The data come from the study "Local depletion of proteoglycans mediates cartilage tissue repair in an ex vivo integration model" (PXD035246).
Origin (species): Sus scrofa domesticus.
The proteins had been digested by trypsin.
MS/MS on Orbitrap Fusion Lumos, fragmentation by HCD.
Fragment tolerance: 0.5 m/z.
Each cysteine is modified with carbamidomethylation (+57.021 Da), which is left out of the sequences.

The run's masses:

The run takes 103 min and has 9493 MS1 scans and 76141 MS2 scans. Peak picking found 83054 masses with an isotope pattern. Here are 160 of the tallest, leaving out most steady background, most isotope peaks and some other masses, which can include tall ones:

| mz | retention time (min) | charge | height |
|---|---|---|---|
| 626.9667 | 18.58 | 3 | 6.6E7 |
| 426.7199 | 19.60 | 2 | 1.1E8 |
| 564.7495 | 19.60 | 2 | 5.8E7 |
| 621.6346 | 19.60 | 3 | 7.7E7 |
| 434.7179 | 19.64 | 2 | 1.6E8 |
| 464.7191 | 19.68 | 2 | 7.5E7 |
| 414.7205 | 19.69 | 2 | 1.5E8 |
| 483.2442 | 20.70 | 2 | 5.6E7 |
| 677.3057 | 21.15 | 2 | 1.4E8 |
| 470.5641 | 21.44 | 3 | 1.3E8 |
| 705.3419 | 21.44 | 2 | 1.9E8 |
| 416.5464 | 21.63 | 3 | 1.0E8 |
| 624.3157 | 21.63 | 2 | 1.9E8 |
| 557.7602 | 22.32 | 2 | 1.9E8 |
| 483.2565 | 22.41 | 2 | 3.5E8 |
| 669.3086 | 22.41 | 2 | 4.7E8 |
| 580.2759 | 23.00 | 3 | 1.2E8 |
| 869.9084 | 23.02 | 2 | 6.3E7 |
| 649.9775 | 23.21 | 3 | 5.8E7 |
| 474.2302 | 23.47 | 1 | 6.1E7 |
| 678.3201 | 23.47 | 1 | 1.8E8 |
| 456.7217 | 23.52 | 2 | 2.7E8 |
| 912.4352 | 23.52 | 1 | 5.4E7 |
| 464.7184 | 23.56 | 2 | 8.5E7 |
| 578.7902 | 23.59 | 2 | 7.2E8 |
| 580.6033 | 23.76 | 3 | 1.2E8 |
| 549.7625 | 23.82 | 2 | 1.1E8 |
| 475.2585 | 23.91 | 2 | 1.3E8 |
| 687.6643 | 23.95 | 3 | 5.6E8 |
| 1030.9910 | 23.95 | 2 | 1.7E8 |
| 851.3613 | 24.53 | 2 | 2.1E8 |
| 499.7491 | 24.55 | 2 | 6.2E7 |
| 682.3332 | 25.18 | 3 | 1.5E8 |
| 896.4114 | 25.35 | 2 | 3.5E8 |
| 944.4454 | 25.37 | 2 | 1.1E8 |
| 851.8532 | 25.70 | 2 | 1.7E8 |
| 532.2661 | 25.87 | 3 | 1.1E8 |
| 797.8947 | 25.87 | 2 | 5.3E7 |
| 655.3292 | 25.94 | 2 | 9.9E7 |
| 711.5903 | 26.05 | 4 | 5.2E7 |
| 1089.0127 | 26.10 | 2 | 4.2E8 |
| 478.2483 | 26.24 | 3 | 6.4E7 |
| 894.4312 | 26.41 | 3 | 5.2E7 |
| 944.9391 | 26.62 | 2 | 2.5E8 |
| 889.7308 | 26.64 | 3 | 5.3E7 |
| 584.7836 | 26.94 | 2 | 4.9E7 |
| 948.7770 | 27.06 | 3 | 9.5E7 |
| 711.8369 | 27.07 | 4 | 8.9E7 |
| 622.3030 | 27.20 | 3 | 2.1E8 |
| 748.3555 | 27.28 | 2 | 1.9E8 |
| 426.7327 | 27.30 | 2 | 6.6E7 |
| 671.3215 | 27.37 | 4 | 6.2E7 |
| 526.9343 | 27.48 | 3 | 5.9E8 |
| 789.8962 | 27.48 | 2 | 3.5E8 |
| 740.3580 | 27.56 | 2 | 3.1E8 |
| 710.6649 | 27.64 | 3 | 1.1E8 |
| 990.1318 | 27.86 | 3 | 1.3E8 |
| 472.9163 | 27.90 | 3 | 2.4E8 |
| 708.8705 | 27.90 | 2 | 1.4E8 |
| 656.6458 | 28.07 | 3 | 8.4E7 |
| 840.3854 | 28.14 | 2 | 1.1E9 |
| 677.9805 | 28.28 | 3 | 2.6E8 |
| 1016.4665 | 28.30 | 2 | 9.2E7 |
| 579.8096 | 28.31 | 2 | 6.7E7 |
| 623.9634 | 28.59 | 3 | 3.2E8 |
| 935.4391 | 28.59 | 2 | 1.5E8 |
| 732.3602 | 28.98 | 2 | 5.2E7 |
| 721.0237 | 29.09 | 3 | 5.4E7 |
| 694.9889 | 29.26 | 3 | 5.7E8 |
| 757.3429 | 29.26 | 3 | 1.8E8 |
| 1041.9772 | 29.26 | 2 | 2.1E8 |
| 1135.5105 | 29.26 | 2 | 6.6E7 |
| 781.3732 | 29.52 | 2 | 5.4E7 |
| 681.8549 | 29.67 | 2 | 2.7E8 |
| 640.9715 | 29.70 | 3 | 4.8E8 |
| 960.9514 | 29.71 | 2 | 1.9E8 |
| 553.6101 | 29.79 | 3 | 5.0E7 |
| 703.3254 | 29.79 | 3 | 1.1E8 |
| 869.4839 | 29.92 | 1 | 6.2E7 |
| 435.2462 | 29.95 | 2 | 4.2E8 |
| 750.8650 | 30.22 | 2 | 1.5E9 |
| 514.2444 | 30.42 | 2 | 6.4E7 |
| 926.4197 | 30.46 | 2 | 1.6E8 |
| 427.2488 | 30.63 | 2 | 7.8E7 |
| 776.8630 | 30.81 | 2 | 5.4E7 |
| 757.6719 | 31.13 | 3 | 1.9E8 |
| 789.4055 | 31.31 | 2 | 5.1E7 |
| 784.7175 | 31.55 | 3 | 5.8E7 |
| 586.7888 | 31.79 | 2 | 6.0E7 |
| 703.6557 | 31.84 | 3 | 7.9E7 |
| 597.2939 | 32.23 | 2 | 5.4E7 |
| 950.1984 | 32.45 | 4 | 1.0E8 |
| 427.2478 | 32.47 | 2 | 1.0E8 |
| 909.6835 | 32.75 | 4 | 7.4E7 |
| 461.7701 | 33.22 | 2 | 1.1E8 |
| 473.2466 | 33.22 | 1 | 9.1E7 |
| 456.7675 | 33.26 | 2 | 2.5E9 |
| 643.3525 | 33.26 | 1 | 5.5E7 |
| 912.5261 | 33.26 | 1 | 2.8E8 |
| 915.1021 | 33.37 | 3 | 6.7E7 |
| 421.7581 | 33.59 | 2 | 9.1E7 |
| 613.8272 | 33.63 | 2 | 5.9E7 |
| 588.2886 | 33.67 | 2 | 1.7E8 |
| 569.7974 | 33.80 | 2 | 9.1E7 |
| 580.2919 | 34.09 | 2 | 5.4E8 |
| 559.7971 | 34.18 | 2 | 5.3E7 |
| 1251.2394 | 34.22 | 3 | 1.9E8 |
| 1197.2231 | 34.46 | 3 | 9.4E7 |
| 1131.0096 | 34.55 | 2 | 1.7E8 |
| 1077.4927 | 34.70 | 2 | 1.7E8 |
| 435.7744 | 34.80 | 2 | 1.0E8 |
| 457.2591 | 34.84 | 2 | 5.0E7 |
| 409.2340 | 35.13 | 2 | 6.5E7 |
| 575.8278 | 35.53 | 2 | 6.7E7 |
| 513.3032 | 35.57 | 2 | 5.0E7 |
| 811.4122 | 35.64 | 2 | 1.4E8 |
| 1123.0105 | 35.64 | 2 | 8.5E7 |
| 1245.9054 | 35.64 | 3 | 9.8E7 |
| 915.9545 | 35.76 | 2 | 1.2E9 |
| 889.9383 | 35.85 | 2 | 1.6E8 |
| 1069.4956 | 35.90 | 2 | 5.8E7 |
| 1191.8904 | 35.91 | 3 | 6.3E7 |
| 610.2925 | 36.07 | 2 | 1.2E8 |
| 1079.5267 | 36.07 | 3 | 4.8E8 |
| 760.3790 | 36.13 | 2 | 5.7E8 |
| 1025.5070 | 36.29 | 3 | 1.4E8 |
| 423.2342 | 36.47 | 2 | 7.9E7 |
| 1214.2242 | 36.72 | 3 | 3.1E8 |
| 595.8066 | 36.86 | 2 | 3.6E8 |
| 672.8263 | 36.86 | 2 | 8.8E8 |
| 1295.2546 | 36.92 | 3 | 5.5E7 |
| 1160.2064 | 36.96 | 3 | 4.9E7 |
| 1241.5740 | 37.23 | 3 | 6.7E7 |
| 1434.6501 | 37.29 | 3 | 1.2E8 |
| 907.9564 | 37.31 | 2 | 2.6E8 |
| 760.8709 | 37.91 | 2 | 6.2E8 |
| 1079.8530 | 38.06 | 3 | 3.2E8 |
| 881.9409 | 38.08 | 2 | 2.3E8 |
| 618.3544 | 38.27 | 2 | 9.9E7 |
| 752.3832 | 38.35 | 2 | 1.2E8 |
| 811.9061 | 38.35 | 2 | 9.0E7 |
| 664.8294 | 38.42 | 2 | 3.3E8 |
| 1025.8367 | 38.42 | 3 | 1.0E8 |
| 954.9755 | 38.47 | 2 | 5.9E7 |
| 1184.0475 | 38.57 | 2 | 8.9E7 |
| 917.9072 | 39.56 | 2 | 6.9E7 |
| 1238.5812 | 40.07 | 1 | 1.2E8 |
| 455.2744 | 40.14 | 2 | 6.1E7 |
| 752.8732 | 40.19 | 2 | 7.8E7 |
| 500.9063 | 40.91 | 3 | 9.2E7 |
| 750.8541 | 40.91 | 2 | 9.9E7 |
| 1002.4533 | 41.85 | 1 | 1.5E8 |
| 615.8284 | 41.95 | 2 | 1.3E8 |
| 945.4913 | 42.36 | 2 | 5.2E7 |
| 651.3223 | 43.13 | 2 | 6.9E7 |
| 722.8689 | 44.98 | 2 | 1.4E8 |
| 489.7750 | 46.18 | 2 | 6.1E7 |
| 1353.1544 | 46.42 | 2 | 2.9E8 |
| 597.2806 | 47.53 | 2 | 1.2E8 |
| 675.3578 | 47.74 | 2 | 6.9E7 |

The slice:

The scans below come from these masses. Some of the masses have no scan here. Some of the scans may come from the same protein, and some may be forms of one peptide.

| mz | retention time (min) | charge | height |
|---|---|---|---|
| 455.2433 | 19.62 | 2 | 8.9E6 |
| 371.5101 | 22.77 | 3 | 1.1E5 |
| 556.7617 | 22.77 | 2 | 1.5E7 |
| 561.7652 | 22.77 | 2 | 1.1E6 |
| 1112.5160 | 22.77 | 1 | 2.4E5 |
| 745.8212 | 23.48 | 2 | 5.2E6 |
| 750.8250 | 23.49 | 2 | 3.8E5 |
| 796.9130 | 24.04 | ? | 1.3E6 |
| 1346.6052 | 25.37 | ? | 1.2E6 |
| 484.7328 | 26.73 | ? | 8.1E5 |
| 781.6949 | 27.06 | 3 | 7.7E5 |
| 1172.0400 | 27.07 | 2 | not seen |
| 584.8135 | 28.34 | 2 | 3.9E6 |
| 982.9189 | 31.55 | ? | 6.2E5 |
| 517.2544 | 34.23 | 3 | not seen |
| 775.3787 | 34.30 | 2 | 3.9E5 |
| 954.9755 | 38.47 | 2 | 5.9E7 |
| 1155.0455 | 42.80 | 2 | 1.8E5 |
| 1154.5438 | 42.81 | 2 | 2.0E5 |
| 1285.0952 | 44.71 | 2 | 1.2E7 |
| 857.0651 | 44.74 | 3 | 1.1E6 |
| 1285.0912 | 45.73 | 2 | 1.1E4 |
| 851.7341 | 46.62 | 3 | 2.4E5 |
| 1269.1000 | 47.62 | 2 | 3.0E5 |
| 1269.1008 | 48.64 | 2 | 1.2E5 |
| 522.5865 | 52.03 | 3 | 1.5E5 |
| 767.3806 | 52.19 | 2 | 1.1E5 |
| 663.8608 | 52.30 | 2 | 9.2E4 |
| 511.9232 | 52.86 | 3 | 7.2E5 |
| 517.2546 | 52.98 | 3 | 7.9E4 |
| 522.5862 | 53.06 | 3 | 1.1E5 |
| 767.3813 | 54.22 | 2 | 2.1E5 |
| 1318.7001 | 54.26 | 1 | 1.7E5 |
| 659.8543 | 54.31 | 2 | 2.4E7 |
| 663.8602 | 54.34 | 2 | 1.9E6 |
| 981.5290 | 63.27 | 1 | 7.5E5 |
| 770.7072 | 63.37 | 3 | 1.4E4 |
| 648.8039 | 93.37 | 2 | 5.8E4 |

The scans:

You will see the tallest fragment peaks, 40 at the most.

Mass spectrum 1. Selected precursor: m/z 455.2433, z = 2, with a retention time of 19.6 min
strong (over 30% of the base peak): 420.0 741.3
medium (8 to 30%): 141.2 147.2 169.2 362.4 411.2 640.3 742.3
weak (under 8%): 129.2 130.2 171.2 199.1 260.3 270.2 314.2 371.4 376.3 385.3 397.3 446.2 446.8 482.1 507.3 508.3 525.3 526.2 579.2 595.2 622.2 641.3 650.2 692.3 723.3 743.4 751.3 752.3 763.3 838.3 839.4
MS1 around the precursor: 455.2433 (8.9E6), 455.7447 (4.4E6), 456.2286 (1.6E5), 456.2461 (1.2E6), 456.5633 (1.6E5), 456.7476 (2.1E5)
Best candidate: APTDQHIK
Match confidence: secure, 99%
Source protein: Collagen alpha-1(IX) chain (COL9A1, A0A8D1PQ72)
Fragment ions: y1-17 (130.2), a2 (141.2), y1 (147.2), b2 (169.2), y2 (260.3), b3 (270.2), y6-18^2 (362.4), y6^2 (371.4), b4 (385.3), y3 (397.3), y7-18^2 or y7-17^2 (411.2), y7^2 (420.0), y4-17 (508.3), y4 (525.3), y4 13C (526.2), y5 (640.3), y5 13C (641.3), b6 (650.2), y6-18 (723.3), y6 (741.3), y6 13C (742.3), b7 (763.3), y7 (838.3), y7 13C (839.4)

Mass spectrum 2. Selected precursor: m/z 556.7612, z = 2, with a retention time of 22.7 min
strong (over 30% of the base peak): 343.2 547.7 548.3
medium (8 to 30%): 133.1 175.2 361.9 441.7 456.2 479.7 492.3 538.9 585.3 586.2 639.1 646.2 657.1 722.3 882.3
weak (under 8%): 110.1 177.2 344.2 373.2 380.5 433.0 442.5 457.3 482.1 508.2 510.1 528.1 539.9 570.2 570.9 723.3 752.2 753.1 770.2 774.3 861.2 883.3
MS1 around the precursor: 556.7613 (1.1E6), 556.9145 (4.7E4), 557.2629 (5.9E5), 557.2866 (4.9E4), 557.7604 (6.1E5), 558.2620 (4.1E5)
Best candidate: ETCHELPAR
Match confidence: secure, 99%
Source protein: Collagen alpha-1(IX) chain (COL9A1, A0A8D1PQ72)
Fragment ions: Imm-H (110.1), y1 (175.2), y3 (343.2), y6^2 (361.9), b3-18 (373.2), y7^2 (441.7), y4 (456.2), y4 13C (457.3), y8^2 (492.3), b4-18 (510.1), b4 (528.1), prec-18^2 (547.7), y5 (585.3), y5 13C (586.2), b5-18 (639.1), b5 (657.1), y6 (722.3), y6 13C (723.3), b6-18 (752.2), b6 (770.2), y7 (882.3), y7 13C (883.3)

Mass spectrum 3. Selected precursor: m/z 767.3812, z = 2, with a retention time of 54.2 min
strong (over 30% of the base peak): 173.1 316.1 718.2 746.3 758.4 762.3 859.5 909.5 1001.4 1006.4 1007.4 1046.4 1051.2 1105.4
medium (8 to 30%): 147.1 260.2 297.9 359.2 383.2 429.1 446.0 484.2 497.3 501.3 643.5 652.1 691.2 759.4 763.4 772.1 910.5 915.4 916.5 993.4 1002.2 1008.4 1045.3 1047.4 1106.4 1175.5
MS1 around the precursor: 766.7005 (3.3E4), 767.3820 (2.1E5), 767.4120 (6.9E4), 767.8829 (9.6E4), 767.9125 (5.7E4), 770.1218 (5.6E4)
Best candidate: VMQEHFAAMAASLK
Match confidence: secure, 99%
Source protein: Collagen alpha-1(IX) chain (COL9A1, A0A8D1PQ72)
Fragment ions: y1 (147.1), y2 (260.2), b3 (359.2), y12^2 (652.1), y7 (691.2), y13^2 (718.2), prec-18^2 (758.4), y8 (762.3), y8 13C (763.4), b6 (772.1), y9 (909.5), y9 13C (910.5), b9 (1045.3), y10 (1046.4), y10 13C (1047.4), y11 (1175.5)

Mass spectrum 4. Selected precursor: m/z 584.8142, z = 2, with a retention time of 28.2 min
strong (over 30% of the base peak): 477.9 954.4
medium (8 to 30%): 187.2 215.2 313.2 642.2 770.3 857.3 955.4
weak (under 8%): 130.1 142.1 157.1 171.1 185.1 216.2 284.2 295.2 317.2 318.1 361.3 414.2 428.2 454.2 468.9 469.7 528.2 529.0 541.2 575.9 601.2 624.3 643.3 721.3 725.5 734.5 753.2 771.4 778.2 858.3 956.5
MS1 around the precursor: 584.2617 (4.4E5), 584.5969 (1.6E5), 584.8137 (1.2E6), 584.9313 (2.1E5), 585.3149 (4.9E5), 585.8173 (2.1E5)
Best candidate: ITPSQTIDQR[Label:13C(6)15N(4)]
Match confidence: secure, 99%
Source protein: Collagen alpha-1(IX) chain (COL9A1, A0A8D1PQ72)
Fragment ions: y1 (185.1), a2 (187.2), b2 (215.2), a3 (284.2), y2 (313.2), y3 (428.2), y8^2 (477.9), y9^2 (528.2), y4 (541.2), prec-18^2 (575.9), y5-18 (624.3), y5 (642.2), y5 13C (643.3), y6-17 (753.2), y6 (770.3), y6 13C (771.4), y7 (857.3), y7 13C (858.3), y8 (954.4), y8 13C (955.4)

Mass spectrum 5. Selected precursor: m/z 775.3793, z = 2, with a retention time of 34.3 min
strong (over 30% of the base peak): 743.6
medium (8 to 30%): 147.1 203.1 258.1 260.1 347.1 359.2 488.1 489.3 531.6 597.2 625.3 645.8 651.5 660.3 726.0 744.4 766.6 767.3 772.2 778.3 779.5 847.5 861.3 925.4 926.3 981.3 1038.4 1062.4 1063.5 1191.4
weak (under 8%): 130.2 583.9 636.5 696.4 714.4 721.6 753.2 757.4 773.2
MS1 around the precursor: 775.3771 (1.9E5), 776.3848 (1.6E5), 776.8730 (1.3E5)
Against scan 3, the neutral mass is about 16.00 Da heavier. Shared peaks include scan 3's b3, b6, y1 and y2. Shifted by that mass, divided by the ion's charge: scan 3's y8 to 778.3, y9 to 925.4, y10 to 1062.4, y11 to 1191.4, y12^2 to 660.3.
Best candidate: VMQEHFAAM[Oxidation]AASLK
Match confidence: secure, 99%
Source protein: Collagen alpha-1(IX) chain (COL9A1, A0A8D1PQ72)
Fragment ions: y1 (147.1), a2 (203.1), y2 (260.1), y3 (347.1), b3 (359.2), b4 (488.1), y5 (489.3), y10^2 or b9^2 (531.6), a5 (597.2), b5 (625.3), b12^2 (645.8), y12^2 (660.3), y13^2 (726.0), prec-18^2 (766.6), prec-17^2 (767.3), b6 (772.2), b6 13C (773.2), y8 (778.3), y8 13C (779.5), y9 (925.4), y9 13C (926.3), y10 (1062.4), y10 13C (1063.5), y11 (1191.4)

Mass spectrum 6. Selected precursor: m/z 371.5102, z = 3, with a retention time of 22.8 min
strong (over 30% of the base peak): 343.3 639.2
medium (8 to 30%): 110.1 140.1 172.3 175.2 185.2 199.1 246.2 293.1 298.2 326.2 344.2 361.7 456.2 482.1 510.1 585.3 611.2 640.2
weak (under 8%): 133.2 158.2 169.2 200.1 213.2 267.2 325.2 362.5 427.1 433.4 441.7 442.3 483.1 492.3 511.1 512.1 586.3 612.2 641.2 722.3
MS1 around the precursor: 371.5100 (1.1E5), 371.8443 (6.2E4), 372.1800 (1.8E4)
Same neutral mass as scan 2, in a different charge state and at about the same time. Shared peaks include that scan's y1, y3, y4, y5, y6, y6^2, y7^2 and y8^2.
Best candidate: ETCHELPAR
Match confidence: secure, 99%
Source protein: Collagen alpha-1(IX) chain (COL9A1, A0A8D1PQ72)
Fragment ions: Imm-H (110.1), y1-17 (158.2), y3^2 (172.3), y1 (175.2), b2-18 (213.2), y2 (246.2), y5^2 (293.1), y3-18 (325.2), y3-17 (326.2), y3 (343.3), y6^2 (361.7), y7^2 (441.7), y4 (456.2), y8^2 (492.3), y5 (585.3), y5 13C (586.3), b5-18 (639.2), b5-18 13C (640.2), y6 (722.3)

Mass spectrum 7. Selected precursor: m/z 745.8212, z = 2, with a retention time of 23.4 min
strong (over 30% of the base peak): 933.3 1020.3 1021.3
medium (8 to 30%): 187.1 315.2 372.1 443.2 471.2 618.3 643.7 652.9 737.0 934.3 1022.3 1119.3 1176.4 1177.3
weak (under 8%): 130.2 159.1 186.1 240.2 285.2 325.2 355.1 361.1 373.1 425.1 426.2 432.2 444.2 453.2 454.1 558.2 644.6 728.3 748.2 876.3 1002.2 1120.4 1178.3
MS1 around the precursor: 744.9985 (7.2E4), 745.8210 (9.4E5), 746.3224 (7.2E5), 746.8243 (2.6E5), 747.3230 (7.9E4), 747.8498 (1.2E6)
Best candidate: GEQGVSGEEGEAGER
Match confidence: secure, 99%
Source protein: Collagen alpha-1(IX) chain (COL9A1, A0A8D1PQ72)
Fragment ions: a2 (159.1), b2 (187.1), b3 (315.2), b4-17 (355.1), y3 (361.1), b4 (372.1), b4 13C (373.1), y4 (432.2), a5 (443.2), b5-18 (453.2), b5-17 (454.1), b5 (471.2), b6 (558.2), y6 (618.3), y13-18^2 (643.7), y13^2 (652.9), prec-18^2 (737.0), y8 (876.3), y9 (933.3), y9 13C (934.3), y10-18 (1002.2), y10 (1020.3), y10 13C (1021.3), y11 (1119.3), y11 13C (1120.4), y12 (1176.4), y12 13C (1177.3)

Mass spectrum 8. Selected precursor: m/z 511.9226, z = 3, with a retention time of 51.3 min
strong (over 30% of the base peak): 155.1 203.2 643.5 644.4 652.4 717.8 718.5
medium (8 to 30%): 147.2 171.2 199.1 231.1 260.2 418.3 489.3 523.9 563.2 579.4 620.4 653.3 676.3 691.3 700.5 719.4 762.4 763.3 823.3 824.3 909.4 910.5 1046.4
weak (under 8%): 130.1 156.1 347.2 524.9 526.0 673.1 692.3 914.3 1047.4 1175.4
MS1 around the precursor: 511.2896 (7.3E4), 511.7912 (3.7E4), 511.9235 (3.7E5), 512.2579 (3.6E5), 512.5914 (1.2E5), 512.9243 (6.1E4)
Same neutral mass as scan 3, in a different charge state, but 3 min earlier. Recurring here: scan 3's y1, y2, y7, y8, y9, y10, y12^2 and y13^2.
Best candidate: VMQEHFAAMAASLK
Match confidence: secure, 99%
Source protein: Collagen alpha-1(IX) chain (COL9A1, A0A8D1PQ72)
Fragment ions: y1-17 (130.1), y1 (147.2), a2 (203.2), b2 (231.1), y2 (260.2), y3 (347.2), y4 (418.3), y5 (489.3), y10^2 (523.9), y11-18^2 (579.4), y6 (620.4), y12-18^2 (643.5), y12^2 (652.4), y7 (691.3), y7 13C (692.3), y13^2 (717.8), y8 (762.4), y8 13C (763.3), y9 (909.4), y9 13C (910.5), b8 (914.3), y10 (1046.4), y10 13C (1047.4)

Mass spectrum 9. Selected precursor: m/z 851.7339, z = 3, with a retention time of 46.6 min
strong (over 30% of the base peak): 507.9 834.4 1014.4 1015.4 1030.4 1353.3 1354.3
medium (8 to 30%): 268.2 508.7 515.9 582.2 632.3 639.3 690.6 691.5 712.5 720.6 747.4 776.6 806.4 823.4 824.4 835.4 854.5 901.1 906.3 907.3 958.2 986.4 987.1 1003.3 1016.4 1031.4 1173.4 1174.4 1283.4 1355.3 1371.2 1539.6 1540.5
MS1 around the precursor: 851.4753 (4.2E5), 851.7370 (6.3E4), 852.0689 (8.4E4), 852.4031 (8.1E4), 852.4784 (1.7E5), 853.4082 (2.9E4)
Best candidate: GPP[Oxidation]GEQGPP[Oxidation]GPP[Oxidation]GPP[Oxidation]GVPGIDGIDGDR
Match confidence: outside chance, 30%
Source protein: Collagen alpha-1(IX) chain (COL9A1, A0A8D1PQ72), if the peptide is right
Fragment ions: b3 (268.2), y10^2 (507.9), b6 (582.2), y6 (632.3), b7 (639.3), y14^2 (690.6), y7 (747.4), y17^2 (824.4), b10 (906.3), b10 13C (907.3), y20^2 (958.2), y21^2 or b11-17 (986.4), b11 (1003.3), y10 (1014.4), y10 13C (1015.4), b13 (1173.4), y13 (1283.4), b17 (1539.6)

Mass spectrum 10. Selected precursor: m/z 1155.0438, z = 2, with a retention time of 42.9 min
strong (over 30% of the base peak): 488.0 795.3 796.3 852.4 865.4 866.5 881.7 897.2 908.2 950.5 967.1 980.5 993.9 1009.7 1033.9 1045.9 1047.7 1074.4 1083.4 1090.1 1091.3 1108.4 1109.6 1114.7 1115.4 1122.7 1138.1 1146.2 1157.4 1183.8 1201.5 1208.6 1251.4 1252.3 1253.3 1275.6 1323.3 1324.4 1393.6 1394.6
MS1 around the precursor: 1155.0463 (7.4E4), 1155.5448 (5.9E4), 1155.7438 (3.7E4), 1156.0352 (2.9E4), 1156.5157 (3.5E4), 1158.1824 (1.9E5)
Best candidate: GEEGDQGELGEVGAQGPPGAQGLR selected as M+1
Match confidence: favoured, 70%
Source protein: Collagen alpha-1(IX) chain (COL9A1, A0A8D1PQ72), if the peptide is right
Fragment ions: b5 (488.0), y8 (795.3), y8 13C (796.3), y9 (852.4), b9-18 (897.2), y10 (980.5), y12 (1108.4), y15 (1393.6), y15 13C (1394.6)

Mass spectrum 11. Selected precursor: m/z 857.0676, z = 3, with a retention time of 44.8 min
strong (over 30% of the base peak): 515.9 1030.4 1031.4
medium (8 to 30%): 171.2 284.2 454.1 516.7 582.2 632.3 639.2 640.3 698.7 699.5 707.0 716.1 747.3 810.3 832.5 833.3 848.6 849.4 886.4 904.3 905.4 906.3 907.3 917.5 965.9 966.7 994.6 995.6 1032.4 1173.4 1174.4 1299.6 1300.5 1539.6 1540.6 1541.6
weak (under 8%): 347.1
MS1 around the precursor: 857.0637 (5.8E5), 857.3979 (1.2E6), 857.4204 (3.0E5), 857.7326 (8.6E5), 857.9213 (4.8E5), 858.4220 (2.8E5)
Best candidate: GPP[Oxidation]GEQGPP[Oxidation]GPP[Oxidation]GPP[Oxidation]GVP[Oxidation]GIDGIDGDR
Match confidence: uncertain, 45%
Also possible: GP[Oxidation]PGEQGPP[Oxidation]GPP[Oxidation]GPP[Oxidation]GVP[Oxidation]GIDGIDGDR [outside chance, 15%]
Source protein: Collagen alpha-1(IX) chain (COL9A1, A0A8D1PQ72), if the peptide is right
Fragment ions (best match): y3 (347.1), b5 (454.1), y10^2 (515.9), b6 (582.2), y6 (632.3), b7 (639.2), y14^2 (698.7), y7 (747.3), y17^2 (832.5), b9 (849.4), b10 (906.3), b10 13C (907.3), y9 or y19^2 (917.5), y20^2 (965.9), y21^2 (994.6), y10 (1030.4), y10 13C (1031.4), b13 (1173.4), b13 13C (1174.4), y13 (1299.6), y13 13C (1300.5), b17 (1539.6), b17 13C (1540.6)

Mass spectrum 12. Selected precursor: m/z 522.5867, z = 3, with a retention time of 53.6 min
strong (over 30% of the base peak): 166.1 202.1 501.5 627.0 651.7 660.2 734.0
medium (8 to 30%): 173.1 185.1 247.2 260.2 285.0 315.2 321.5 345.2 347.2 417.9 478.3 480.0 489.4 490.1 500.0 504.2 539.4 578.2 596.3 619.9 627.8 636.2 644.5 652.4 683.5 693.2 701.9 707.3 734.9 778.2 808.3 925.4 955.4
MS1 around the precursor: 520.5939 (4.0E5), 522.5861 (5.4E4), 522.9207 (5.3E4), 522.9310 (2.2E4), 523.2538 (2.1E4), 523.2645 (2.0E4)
Compared with scan 5, the neutral mass is about 15.99 Da heavier. Recurring here: scan 5's y2, y3, y5, y8, y9 and y12^2. Moved by the same mass, divided by the ion's charge: that scan's b4 to 504.2, y13^2 to 734.0.
Best candidate: VM[Oxidation]QEHFAAM[Oxidation]AASLK
Match confidence: secure, 99%
Source protein: Collagen alpha-1(IX) chain (COL9A1, A0A8D1PQ72)
Fragment ions: y2 (260.2), y7-18^2 (345.2), y3 (347.2), y5 (489.4), b4 (504.2), b9^2 (539.4), y11^2 (596.3), y6 (636.2), y12^2 (660.2), y7 (707.3), y13^2 (734.0), y8 (778.2), y9 (925.4)

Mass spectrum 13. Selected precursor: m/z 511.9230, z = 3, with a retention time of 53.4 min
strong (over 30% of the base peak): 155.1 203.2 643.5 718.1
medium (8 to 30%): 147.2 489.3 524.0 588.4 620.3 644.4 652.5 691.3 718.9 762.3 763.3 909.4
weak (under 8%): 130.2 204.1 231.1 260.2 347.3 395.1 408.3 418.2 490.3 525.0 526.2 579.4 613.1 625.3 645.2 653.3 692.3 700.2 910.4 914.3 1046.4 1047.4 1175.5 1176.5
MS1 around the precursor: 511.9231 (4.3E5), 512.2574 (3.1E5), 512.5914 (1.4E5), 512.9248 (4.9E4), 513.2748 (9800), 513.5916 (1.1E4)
Same neutral mass as scan 3, in a different charge state. Shared peaks include scan 3's y2, y7, y8, y9, y10, y11, y12^2 and y13^2.
Best candidate: VMQEHFAAMAASLK
Match confidence: secure, 99%
Source protein: Collagen alpha-1(IX) chain (COL9A1, A0A8D1PQ72)
Fragment ions: y1 (147.2), a2 (203.2), b2 (231.1), y2 (260.2), y3 (347.3), y4 (418.2), y5 (489.3), y5 13C (490.3), y10^2 (524.0), y11-18^2 (579.4), y11^2 (588.4), y6 (620.3), b5 (625.3), y12-18^2 (643.5), y12^2 (652.5), y7 (691.3), y7 13C (692.3), y13^2 (718.1), y8 (762.3), y8 13C (763.3), y9 (909.4), y9 13C (910.4), b8 (914.3), y10 (1046.4), y11 (1175.5), y11 13C (1176.5)

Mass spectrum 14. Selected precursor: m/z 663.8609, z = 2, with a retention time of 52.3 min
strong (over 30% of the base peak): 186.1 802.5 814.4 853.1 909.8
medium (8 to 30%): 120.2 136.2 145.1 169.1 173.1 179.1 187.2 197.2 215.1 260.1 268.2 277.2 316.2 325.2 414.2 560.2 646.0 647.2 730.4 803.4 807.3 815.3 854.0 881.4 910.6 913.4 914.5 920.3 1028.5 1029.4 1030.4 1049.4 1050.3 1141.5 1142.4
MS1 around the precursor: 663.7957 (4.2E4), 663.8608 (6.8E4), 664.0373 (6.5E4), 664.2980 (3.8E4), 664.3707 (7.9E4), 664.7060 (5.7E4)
Best candidate: GQIDVDGFAVLGK[Label:13C(6)15N(2)]
Match confidence: probable, 90%
Source protein: Collagen alpha-1(IX) chain (COL9A1, A0A8D1PQ72)
Fragment ions: b2-17 (169.1), b2 (186.1), y3 (325.2), b4 (414.2), y8 (814.4), y8 13C (815.3), y9 (913.4), y9 13C (914.5), y10 (1028.5), y10 13C (1029.4), y11 (1141.5), y11 13C (1142.4)

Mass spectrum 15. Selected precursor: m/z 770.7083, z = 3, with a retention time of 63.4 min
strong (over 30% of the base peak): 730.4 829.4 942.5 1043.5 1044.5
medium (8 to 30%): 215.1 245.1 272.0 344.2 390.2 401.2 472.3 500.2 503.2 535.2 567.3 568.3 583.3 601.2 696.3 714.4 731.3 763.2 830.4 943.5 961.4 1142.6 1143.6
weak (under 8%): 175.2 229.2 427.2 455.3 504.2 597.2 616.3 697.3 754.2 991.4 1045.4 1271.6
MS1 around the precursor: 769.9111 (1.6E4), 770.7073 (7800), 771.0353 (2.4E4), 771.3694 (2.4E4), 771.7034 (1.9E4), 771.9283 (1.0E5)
Best candidate: YGKDATNVGDEGGFAPNILENK selected as M+1
Match confidence: favoured, 80%
Fragment ions: b3^2 (175.2), y3 (390.2), y4 (503.2), y4 13C (504.2), b5 (535.2), y5 (616.3), y6 (730.4), y6 13C (731.3), y11-17 (1142.6), y11-17 13C (1143.6), y12-17 (1271.6)

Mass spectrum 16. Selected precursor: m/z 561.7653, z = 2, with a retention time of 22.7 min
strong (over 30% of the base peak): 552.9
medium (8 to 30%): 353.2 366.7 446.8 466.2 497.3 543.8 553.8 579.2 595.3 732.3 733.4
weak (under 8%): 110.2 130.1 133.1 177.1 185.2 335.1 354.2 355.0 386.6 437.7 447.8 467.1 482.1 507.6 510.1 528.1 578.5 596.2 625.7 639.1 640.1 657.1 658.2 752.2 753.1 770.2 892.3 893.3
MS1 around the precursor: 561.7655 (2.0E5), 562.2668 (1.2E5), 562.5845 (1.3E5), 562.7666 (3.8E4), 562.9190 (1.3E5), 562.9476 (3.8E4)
Against scan 6, this peptide measures about 10.01 Da heavier. Moved by the same mass: scan 6's y1 to 185.2, y3 to 353.2, y4 to 466.2, y5 to 595.3, y6 to 732.3.
Best candidate: ETCHELPAR[Label:13C(6)15N(4)]
Match confidence: secure, 99%
Source protein: Collagen alpha-1(IX) chain (COL9A1, A0A8D1PQ72)
Fragment ions: y1 (185.2), y3-18 (335.1), y3 (353.2), y3 13C (354.2), y6^2 (366.7), y7^2 (446.8), y4 (466.2), y4 13C (467.1), y8^2 (497.3), b4-18 (510.1), b4 (528.1), prec-18^2 (552.9), y5 (595.3), y5 13C (596.2), b5-18 (639.1), b5 (657.1), y6 (732.3), y6 13C (733.4), b6-18 (752.2), b6-18 13C (753.1), b6 (770.2), y7 (892.3)

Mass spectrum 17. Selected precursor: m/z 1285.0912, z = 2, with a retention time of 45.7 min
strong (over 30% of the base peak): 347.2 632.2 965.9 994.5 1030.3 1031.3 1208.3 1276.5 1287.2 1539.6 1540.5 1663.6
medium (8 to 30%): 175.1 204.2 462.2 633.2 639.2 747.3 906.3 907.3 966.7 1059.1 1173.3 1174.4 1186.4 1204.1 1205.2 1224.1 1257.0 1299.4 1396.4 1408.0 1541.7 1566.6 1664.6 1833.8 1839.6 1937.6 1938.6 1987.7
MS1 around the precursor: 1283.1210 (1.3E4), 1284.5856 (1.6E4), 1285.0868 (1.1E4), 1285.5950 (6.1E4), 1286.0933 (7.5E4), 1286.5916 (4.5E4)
Best candidate: GPP[Oxidation]GEQGPP[Oxidation]GPP[Oxidation]GPP[Oxidation]GVP[Oxidation]GIDGIDGDR
Match confidence: favoured, 65%
Source protein: Collagen alpha-1(IX) chain (COL9A1, A0A8D1PQ72), if the peptide is right
Fragment ions: y1 (175.1), y3 (347.2), y4 (462.2), y6 (632.2), y6 13C (633.2), b7 (639.2), y7 (747.3), b10 (906.3), y20^2 (965.9), y21^2 (994.5), y10 (1030.3), y10 13C (1031.3), b13 (1173.3), b13 13C (1174.4), y12 (1186.4), y25^2 (1208.3), y26^2 (1257.0), y13 (1299.4), y14 (1396.4), b17 (1539.6), y16 (1566.6), y17 (1663.6), y17 13C (1664.6), y19 (1833.8), b21 (1937.6), y21 (1987.7)

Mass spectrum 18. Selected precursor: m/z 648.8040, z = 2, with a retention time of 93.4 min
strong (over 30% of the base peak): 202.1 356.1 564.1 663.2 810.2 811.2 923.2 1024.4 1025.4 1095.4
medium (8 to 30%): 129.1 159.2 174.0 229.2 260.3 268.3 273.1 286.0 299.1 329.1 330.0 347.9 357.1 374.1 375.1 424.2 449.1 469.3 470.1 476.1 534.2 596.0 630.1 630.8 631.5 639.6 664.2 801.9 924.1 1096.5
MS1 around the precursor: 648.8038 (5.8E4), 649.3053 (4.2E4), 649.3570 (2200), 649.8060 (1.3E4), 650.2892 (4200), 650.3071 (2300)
Best candidate: NSATLFVDCNR
Match confidence: secure, 99%
Source protein: Collagen alpha-1(IX) chain (COL9A1, A0A8D1PQ72)
Fragment ions: a2 (174.0), b2 (202.1), b3 (273.1), b4-18 (356.1), b4 (374.1), y3 (449.1), b5-17 (470.1), y4 (564.1), prec-18^2 (639.6), y5 (663.2), y5 13C (664.2), y6 (810.2), y7 (923.2), y7 13C (924.1), y8 (1024.4), y8 13C (1025.4), y9 (1095.4), y9 13C (1096.5)

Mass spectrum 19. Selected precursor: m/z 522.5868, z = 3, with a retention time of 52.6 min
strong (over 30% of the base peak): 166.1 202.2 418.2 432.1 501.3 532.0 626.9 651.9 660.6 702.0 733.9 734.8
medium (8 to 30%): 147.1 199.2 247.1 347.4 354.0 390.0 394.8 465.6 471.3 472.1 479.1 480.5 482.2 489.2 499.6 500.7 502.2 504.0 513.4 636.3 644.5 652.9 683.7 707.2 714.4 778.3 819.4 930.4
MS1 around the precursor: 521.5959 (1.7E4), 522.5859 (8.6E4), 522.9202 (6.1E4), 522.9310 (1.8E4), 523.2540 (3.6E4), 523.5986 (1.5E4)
The same precursor as scan 12. The peaks in common include scan 12's b4, y5, y6, y7, y8, y12^2 and y13^2.
Best candidate: VM[Oxidation]QEHFAAM[Oxidation]AASLK
Match confidence: secure, 99%
Source protein: Collagen alpha-1(IX) chain (COL9A1, A0A8D1PQ72)
Fragment ions: y1 (147.1), b2 (247.1), y7^2 (354.0), y8^2 (390.0), b6^2 (394.8), y4 (418.2), b8^2 (465.6), y5 (489.2), b4 (504.0), y10^2 (532.0), y6 (636.3), y12^2 (660.6), y7 (707.2), y13^2 (733.9), y8 (778.3), b8 (930.4)

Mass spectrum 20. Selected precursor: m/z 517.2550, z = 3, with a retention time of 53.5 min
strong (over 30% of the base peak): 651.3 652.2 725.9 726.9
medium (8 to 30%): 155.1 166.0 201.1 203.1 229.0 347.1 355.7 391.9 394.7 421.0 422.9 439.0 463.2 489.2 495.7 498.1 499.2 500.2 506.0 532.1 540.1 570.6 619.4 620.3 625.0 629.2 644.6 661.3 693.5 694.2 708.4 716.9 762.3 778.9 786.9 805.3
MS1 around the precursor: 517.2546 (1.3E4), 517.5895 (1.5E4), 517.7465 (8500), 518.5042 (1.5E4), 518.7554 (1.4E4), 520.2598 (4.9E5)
Against scan 12, the neutral mass is about 16.00 Da lighter. The peaks in common include that scan's y5. Moved by the same mass, divided by the ion's charge: scan 12's y8 to 762.3, y13^2 to 725.9.
Best candidate: VM[Oxidation]QEHFAAMAASLK
Match confidence: favoured, 80%
Also possible: VMQEHFAAM[Oxidation]AASLK [outside chance, 5%]
Source protein: Collagen alpha-1(IX) chain (COL9A1, A0A8D1PQ72)
Fragment ions (best match): b2-18 (229.0), y3 or a3 (347.1), b6^2 (394.7), y5 (489.2), b13-18^2 (693.5), y13^2 (725.9), y8 (762.3)

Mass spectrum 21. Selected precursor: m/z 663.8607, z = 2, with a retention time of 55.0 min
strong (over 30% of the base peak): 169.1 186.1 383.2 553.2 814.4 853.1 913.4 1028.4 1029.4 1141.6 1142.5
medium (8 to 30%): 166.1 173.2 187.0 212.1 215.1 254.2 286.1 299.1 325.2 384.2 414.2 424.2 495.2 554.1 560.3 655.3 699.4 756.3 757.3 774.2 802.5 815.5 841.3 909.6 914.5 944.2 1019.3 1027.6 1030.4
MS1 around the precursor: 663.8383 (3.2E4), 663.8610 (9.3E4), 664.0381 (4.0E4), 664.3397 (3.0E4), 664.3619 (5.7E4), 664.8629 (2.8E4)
Same precursor as scan 14, but 3 min later. Recurring here: scan 14's b2, b4, y3, y8, y9, y10 and y11.
Best candidate: GQIDVDGFAVLGK[Label:13C(6)15N(2)]
Match confidence: secure, 99%
Source protein: Collagen alpha-1(IX) chain (COL9A1, A0A8D1PQ72)
Fragment ions: b2-17 (169.1), b2 (186.1), y2 (212.1), b3 (299.1), y3 (325.2), b4 (414.2), y4 (424.2), y5 or b5-18 (495.2), y7 (699.4), y8 (814.4), y8 13C (815.5), y9 (913.4), y9 13C (914.5), y10 (1028.4), y10 13C (1029.4), y11 (1141.6), y11 13C (1142.5)

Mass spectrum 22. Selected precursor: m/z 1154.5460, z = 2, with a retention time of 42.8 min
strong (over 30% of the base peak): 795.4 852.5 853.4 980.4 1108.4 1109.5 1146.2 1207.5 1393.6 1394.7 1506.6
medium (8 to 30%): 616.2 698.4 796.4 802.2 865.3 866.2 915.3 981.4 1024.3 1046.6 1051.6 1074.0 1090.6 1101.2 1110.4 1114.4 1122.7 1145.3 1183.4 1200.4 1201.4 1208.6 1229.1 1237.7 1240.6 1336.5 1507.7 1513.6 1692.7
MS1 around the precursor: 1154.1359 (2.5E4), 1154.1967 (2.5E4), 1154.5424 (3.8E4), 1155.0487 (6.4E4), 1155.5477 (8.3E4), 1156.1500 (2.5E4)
Best candidate: GEEGDQGELGEVGAQGPPGAQGLR
Match confidence: probable, 90%
Source protein: Collagen alpha-1(IX) chain (COL9A1, A0A8D1PQ72)
Fragment ions: b6 (616.2), y7 (698.4), y8 (795.4), y8 13C (796.4), b8 (802.2), y9 (852.5), y9 13C (853.4), b9 (915.3), y10 (980.4), y10 13C (981.4), y11 (1051.6), b11 (1101.2), y12 (1108.4), y12 13C (1109.5), prec-18^2 (1145.3), b12-17 (1183.4), b12 (1200.4), y13 (1207.5), y13 13C (1208.6), y14 (1336.5), y15 (1393.6), y15 13C (1394.7), y16 (1506.6), y16 13C (1507.7), b16 (1513.6), y18 (1692.7)

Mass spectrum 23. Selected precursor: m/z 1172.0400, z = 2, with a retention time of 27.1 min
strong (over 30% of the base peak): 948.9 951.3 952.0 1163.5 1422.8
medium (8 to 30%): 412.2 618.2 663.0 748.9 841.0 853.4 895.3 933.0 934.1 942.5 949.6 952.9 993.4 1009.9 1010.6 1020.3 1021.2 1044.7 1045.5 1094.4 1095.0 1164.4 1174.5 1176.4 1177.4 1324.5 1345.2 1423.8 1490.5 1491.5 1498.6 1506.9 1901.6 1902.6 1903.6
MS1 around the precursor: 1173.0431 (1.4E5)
Best candidate: GVVGEP[Oxidation]GP[Oxidation]KGEQGVSGEEGEAGER
Match confidence: uncertain, 40%
Source protein: Collagen alpha-1(IX) chain (COL9A1, A0A8D1PQ72), if the peptide is right
Fragment ions: y6 (618.2), b9 (853.4), y18^2 (895.3), y9 (933.0), y19-18^2 (942.5), y19^2 (951.3), y10 (1020.3), y10 13C (1021.2), y21^2 (1044.7), y22^2 (1094.4), y12 (1176.4), y12 13C (1177.4), y15 (1490.5), y15 13C (1491.5), y19 (1901.6), y19 13C (1902.6)

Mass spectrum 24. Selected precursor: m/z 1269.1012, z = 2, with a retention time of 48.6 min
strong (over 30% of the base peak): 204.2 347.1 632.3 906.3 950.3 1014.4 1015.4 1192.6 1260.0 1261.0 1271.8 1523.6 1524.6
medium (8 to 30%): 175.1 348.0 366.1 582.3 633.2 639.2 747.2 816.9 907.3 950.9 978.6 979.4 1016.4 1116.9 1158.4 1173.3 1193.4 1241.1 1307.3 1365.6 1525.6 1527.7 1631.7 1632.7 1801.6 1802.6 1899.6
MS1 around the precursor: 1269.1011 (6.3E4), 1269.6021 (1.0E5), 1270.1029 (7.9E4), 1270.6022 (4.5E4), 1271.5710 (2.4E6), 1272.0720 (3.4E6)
Best candidate: GPP[Oxidation]GEQGPP[Oxidation]GPP[Oxidation]GPPGVPGIDGIDGDR
Match confidence: outside chance, 25%
Also possible: GPP[Oxidation]GEQGPP[Oxidation]GPPGPP[Oxidation]GVPGIDGIDGDR [outside chance, 10%]
Source protein: Collagen alpha-1(IX) chain (COL9A1, A0A8D1PQ72), if the peptide is right
Fragment ions (best match): y1 (175.1), y3 (347.1), b6 (582.3), y6 (632.3), y6 13C (633.2), b7 (639.2), y7 (747.2), y17^2 (816.9), b10 (906.3), b10 13C (907.3), y20^2 (950.3), y21^2 (978.6), y10 (1014.4), y10 13C (1015.4), b13 (1173.3), prec-18^2 (1260.0), prec-17^2 (1261.0), b17 (1523.6), b17 13C (1524.6), y17 (1631.7), y17 13C (1632.7), y19 (1801.6), y19 13C (1802.6)

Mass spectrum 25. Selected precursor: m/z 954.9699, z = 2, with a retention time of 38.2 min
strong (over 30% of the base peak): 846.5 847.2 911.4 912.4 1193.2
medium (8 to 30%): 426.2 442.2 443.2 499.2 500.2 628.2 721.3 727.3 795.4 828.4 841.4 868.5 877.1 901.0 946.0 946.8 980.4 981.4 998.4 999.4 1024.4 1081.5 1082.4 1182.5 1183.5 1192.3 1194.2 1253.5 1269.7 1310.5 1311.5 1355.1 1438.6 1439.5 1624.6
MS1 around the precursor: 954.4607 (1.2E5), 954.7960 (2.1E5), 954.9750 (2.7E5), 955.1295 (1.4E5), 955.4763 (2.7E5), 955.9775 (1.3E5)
Best candidate: GVQGEQGATGLP[Oxidation]GIEGPP[Oxidation]GR
Match confidence: favoured, 65%
Source protein: Collagen alpha-1(IX) chain (COL9A1, A0A8D1PQ72), if the peptide is right
Fragment ions: y4 (442.2), y5 (499.2), y5 13C (500.2), y6 (628.2), b8 (727.3), b9 (828.4), y18^2 (877.1), y9 (911.4), y9 13C (912.4), prec-18^2 (946.0), b11-18 (980.4), b11 (998.4), b11 13C (999.4), y10 (1024.4), y11 (1081.5), y11 13C (1082.4), y12 (1182.5), y12 13C (1183.5), y13 (1253.5), y14 (1310.5), y14 13C (1311.5), y15 (1438.6), y15 13C (1439.5), y17 (1624.6)

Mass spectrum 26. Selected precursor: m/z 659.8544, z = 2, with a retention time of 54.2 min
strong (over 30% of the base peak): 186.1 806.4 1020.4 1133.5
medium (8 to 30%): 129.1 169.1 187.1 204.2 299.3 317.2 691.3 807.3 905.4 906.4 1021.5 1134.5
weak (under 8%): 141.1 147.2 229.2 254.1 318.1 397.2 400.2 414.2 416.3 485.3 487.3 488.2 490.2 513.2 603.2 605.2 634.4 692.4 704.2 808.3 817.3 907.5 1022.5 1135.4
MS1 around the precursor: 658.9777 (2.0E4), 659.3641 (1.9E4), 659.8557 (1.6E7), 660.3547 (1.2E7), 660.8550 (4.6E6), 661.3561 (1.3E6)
Relative to scan 21, this peptide measures about 8.01 Da lighter. The peaks in common include that scan's b2 and b4. Moved by the same mass: scan 21's y2 to 204.2, y3 to 317.2, y4 to 416.3, y7 to 691.3, y8 to 806.4.
Best candidate: GQIDVDGFAVLGK
Match confidence: secure, 99%
Source protein: Collagen alpha-1(IX) chain (COL9A1, A0A8D1PQ72)
Fragment ions: y1-18 (129.1), y1 (147.2), b2-17 (169.1), b2 (186.1), y2 (204.2), b3 or y3-18 (299.3), y3 (317.2), b4-17 (397.2), b4 (414.2), y4 (416.3), a5 (485.3), y5 (487.3), b5 (513.2), y6 (634.4), y7 (691.3), y7 13C (692.4), y8 (806.4), y8 13C (807.3), y9 (905.4), y9 13C (906.4), y10 (1020.4), y10 13C (1021.5), y11 (1133.5), y11 13C (1134.5)

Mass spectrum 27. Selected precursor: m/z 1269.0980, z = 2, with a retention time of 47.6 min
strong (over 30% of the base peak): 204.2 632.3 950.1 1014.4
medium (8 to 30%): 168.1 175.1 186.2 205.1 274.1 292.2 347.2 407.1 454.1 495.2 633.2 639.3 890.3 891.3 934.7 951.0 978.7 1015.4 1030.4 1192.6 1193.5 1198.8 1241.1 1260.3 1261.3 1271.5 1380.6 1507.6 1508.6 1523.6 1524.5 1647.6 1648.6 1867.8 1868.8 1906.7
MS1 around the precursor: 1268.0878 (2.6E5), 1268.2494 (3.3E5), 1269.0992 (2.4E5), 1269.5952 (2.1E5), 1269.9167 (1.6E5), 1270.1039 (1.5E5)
Best candidate: GPP[Oxidation]GEQGPPGPP[Oxidation]GPP[Oxidation]GVPGIDGIDGDR
Match confidence: outside chance, 25%
Source protein: Collagen alpha-1(IX) chain (COL9A1, A0A8D1PQ72), if the peptide is right
Fragment ions: y1 (175.1), y3 (347.2), b5 (454.1), y6 (632.3), y6 13C (633.2), b7 (639.3), b10 (890.3), b10 13C (891.3), y20^2 (950.1), y21^2 (978.7), y10 (1014.4), y10 13C (1015.4), prec-18^2 (1260.3), y14 (1380.6), b17 (1523.6), b17 13C (1524.5), y17 (1647.6), y17 13C (1648.6)

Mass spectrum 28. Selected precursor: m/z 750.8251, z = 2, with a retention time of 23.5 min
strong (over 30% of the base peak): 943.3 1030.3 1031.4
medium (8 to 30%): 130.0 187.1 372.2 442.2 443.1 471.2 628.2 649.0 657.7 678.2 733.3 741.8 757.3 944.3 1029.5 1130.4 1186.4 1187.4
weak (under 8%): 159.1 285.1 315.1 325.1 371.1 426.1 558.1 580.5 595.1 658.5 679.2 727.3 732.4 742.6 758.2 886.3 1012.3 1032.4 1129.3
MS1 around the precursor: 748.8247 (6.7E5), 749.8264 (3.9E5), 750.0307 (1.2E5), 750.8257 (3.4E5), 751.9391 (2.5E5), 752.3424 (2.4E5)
Against scan 7, the neutral mass is about 10.01 Da heavier. The peaks in common include scan 7's b2, b3, b4, b5 and b6. Moved by the same mass: scan 7's y3 to 371.1, y4 to 442.2, y6 to 628.2, y8 to 886.3, y9 to 943.3.
Best candidate: GEQGVSGEEGEAGER[Label:13C(6)15N(4)]
Match confidence: secure, 99%
Source protein: Collagen alpha-1(IX) chain (COL9A1, A0A8D1PQ72)
Fragment ions: a2 (159.1), b2 (187.1), b3 (315.1), y3 (371.1), b4 (372.2), y4 (442.2), a5 (443.1), b5 (471.2), b6 (558.1), y6 (628.2), y13^2 (657.7), b8-17 (727.3), prec-18^2 (741.8), y7 (757.3), y7 13C (758.2), y8 (886.3), y9 (943.3), y9 13C (944.3), y10-18 (1012.3), y10 (1030.3), y10 13C (1031.4), b12 (1130.4), y12 (1186.4)

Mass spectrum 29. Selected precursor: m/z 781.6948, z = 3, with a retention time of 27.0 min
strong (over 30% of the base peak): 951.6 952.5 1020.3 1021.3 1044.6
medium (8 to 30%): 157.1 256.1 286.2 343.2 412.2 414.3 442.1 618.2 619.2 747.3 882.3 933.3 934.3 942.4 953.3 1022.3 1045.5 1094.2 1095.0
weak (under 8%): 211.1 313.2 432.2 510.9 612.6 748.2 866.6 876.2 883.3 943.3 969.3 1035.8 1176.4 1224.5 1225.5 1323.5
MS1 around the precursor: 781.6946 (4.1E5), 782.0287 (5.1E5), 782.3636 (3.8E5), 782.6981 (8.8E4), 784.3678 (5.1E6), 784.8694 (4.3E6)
Relative to scan 7, the neutral mass is about 852.43 Da heavier. Recurring here: scan 7's y4, y6, y8, y9, y10 and y12. Moved by the same mass: scan 7's b4 to 1224.5 (b13 here), b5 to 1323.5 (b14 here).
Best candidate: GVVGEP[Oxidation]GP[Oxidation]KGEQGVSGEEGEAGER
Match confidence: favoured, 70%
Source protein: Collagen alpha-1(IX) chain (COL9A1, A0A8D1PQ72), if the peptide is right
Fragment ions: b2 or y1-18 (157.1), b3 (256.1), y2-18 (286.2), b4 (313.2), a5 or y4-18 (414.3), y4 (432.2), b5 (442.1), y10^2 (510.9), b13^2 (612.6), y6 (618.2), y6 13C (619.2), y7 (747.3), y7 13C (748.2), y17^2 (866.6), y8 (876.2), y9 (933.3), y9 13C (934.3), y19-18^2 (942.4), y19^2 (951.6), y10 (1020.3), y10 13C (1021.3), y21^2 (1044.6), y22^2 (1094.2), y12 (1176.4), b13 (1224.5), b13 13C (1225.5), b14 (1323.5)

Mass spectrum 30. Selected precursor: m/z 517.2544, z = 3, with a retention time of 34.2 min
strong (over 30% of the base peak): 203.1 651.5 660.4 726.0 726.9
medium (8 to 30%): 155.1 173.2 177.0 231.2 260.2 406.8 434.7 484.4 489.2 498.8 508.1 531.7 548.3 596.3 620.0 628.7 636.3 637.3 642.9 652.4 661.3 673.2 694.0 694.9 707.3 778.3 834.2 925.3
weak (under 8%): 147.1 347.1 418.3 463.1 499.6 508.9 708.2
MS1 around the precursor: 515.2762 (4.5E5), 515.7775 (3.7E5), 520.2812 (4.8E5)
The same neutral mass as scan 5, in a different charge state and at about the same time. Recurring here: that scan's y1, y2, y3, y5, y8, y9, y12^2 and y13^2.
Best candidate: VMQEHFAAM[Oxidation]AASLK
Match confidence: secure, 99%
Source protein: Collagen alpha-1(IX) chain (COL9A1, A0A8D1PQ72)
Fragment ions: y1 (147.1), a2 (203.1), b2 (231.2), y2 (260.2), y3 (347.1), y4 (418.3), y9^2 (463.1), y13^3 (484.4), y5 (489.2), y10^2 or b9^2 (531.7), y11^2 (596.3), y6 (636.3), y12-18^2 (651.5), y12^2 (660.4), y7 (707.3), y13^2 (726.0), y8 (778.3), y9 (925.3)

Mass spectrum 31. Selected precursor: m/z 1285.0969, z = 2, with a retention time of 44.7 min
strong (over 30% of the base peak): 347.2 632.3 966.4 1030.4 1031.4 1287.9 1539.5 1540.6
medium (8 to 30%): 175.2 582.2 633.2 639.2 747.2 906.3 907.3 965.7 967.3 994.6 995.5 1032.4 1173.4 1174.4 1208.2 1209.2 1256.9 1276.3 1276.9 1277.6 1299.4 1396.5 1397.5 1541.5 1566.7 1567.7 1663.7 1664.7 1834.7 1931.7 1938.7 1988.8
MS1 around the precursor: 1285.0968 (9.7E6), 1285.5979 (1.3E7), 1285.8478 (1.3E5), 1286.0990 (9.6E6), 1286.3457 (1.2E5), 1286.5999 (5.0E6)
Best candidate: GPP[Oxidation]GEQGPP[Oxidation]GPP[Oxidation]GPP[Oxidation]GVP[Oxidation]GIDGIDGDR
Match confidence: outside chance, 35%
Source protein: Collagen alpha-1(IX) chain (COL9A1, A0A8D1PQ72), if the peptide is right
Fragment ions: y1 (175.2), y3 (347.2), b6 (582.2), y6 (632.3), y6 13C (633.2), b7 (639.2), y7 (747.2), b10 (906.3), b10 13C (907.3), y20^2 (966.4), y21^2 (994.6), y10 (1030.4), y10 13C (1031.4), b13 (1173.4), b13 13C (1174.4), y25^2 (1208.2), y26^2 (1256.9), prec-18^2 (1276.3), y13 (1299.4), y14 (1396.5), y14 13C (1397.5), b17 (1539.5), b17 13C (1540.6), y16 (1566.7), y16 13C (1567.7), y17 (1663.7)

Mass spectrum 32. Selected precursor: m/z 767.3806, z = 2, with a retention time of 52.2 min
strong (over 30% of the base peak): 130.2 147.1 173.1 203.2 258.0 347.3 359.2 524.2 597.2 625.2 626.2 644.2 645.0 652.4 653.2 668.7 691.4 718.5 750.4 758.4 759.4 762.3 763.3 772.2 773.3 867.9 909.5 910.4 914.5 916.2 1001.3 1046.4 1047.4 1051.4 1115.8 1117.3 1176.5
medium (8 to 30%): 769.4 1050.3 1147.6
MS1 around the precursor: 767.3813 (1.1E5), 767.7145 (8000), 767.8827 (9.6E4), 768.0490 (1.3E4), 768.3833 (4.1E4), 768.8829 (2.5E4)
Same neutral mass as scan 13, in a different charge state. Shared peaks include that scan's b8, y1, y3, y7, y8, y9, y10 and y12^2.
Best candidate: VMQEHFAAMAASLK
Match confidence: secure, 99%
Source protein: Collagen alpha-1(IX) chain (COL9A1, A0A8D1PQ72)
Fragment ions: y1 (147.1), a2 (203.2), y3 (347.3), b3 (359.2), b5 (625.2), b5 13C (626.2), y12^2 (652.4), y7 (691.4), prec-18^2 (758.4), y8 (762.3), y8 13C (763.3), b6 (772.2), b6 13C (773.3), y9 (909.5), b8 (914.5), y10 (1046.4)

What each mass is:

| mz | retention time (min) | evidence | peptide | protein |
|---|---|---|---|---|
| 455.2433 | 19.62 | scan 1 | APTDQHIK | COL9A1 |
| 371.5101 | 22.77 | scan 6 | ETCHELPAR | COL9A1 |
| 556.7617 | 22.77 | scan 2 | ETCHELPAR | COL9A1 |
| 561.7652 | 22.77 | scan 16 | ETCHELPAR[Label:13C(6)15N(4)] | COL9A1 |
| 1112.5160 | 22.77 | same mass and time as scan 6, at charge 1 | ETCHELPAR | COL9A1 |
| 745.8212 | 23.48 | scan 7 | GEQGVSGEEGEAGER | COL9A1 |
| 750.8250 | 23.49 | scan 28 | GEQGVSGEEGEAGER[Label:13C(6)15N(4)] | COL9A1 |
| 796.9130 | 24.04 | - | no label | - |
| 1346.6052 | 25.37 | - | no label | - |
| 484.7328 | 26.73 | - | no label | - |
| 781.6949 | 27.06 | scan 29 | GVVGEP[Oxidation]GP[Oxidation]KGEQGVSGEEGEAGER (uncertain) | COL9A1, if the peptide is right |
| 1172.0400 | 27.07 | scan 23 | GVVGEP[Oxidation]GP[Oxidation]KGEQGVSGEEGEAGER (only a guess) | COL9A1, if the peptide is right |
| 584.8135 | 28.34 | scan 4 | ITPSQTIDQR[Label:13C(6)15N(4)] | COL9A1 |
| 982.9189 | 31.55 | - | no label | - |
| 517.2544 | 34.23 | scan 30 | VMQEHFAAM[Oxidation]AASLK | COL9A1 |
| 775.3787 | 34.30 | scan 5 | VMQEHFAAM[Oxidation]AASLK | COL9A1 |
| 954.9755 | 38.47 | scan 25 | GVQGEQGATGLP[Oxidation]GIEGPP[Oxidation]GR (uncertain) | COL9A1, if the peptide is right |
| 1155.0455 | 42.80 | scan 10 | GEEGDQGELGEVGAQGPPGAQGLR selected as M+1 (uncertain) | COL9A1, if the peptide is right |
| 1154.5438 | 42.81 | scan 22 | GEEGDQGELGEVGAQGPPGAQGLR | COL9A1 |
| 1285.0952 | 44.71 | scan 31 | GPP[Oxidation]GEQGPP[Oxidation]GPP[Oxidation]GPP[Oxidation]GVP[Oxidation]GIDGIDGDR (only a guess) | COL9A1, if the peptide is right |
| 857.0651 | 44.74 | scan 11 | GPP[Oxidation]GEQGPP[Oxidation]GPP[Oxidation]GPP[Oxidation]GVP[Oxidation]GIDGIDGDR (only a guess) | COL9A1, if the peptide is right |
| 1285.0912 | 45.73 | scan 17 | GPP[Oxidation]GEQGPP[Oxidation]GPP[Oxidation]GPP[Oxidation]GVP[Oxidation]GIDGIDGDR (uncertain) | COL9A1, if the peptide is right |
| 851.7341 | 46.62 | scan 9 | GPP[Oxidation]GEQGPP[Oxidation]GPP[Oxidation]GPP[Oxidation]GVPGIDGIDGDR (only a guess) | COL9A1, if the peptide is right |
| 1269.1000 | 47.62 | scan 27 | GPP[Oxidation]GEQGPPGPP[Oxidation]GPP[Oxidation]GVPGIDGIDGDR (only a guess) | COL9A1, if the peptide is right |
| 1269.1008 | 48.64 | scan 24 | GPP[Oxidation]GEQGPP[Oxidation]GPP[Oxidation]GPPGVPGIDGIDGDR (only a guess) | COL9A1, if the peptide is right |
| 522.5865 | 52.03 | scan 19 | VM[Oxidation]QEHFAAM[Oxidation]AASLK | COL9A1 |
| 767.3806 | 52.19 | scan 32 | VMQEHFAAMAASLK | COL9A1 |
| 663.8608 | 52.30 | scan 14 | GQIDVDGFAVLGK[Label:13C(6)15N(2)] | COL9A1 |
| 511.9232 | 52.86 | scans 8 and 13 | VMQEHFAAMAASLK | COL9A1 |
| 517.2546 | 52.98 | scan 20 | VM[Oxidation]QEHFAAMAASLK (site uncertain) | COL9A1 |
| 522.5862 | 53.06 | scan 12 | VM[Oxidation]QEHFAAM[Oxidation]AASLK | COL9A1 |
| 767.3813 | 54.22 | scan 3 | VMQEHFAAMAASLK | COL9A1 |
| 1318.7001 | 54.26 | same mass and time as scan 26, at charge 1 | GQIDVDGFAVLGK | COL9A1 |
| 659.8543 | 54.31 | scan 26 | GQIDVDGFAVLGK | COL9A1 |
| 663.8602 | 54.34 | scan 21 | GQIDVDGFAVLGK[Label:13C(6)15N(2)] | COL9A1 |
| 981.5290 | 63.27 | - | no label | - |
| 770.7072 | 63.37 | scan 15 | YGKDATNVGDEGGFAPNILENK selected as M+1 (uncertain) | - |
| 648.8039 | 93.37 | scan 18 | NSATLFVDCNR | COL9A1 |

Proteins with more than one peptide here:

- Scans 1, 2, 3, 4, 5, 6, 7, 8, 12, 13, 14, 16, 18, 19, 20, 21, 22, 26, 28, 30 and 32: 8 peptides of Collagen alpha-1(IX) chain (COL9A1, A0A8D1PQ72). These scans cover residues 190-200, 210-222, 250-268, 448-471, 676-690, 756-763 and 769-782 of its 922 residues. Scans 9, 10, 11, 17, 23, 24, 25, 27, 29 and 31 may belong here too.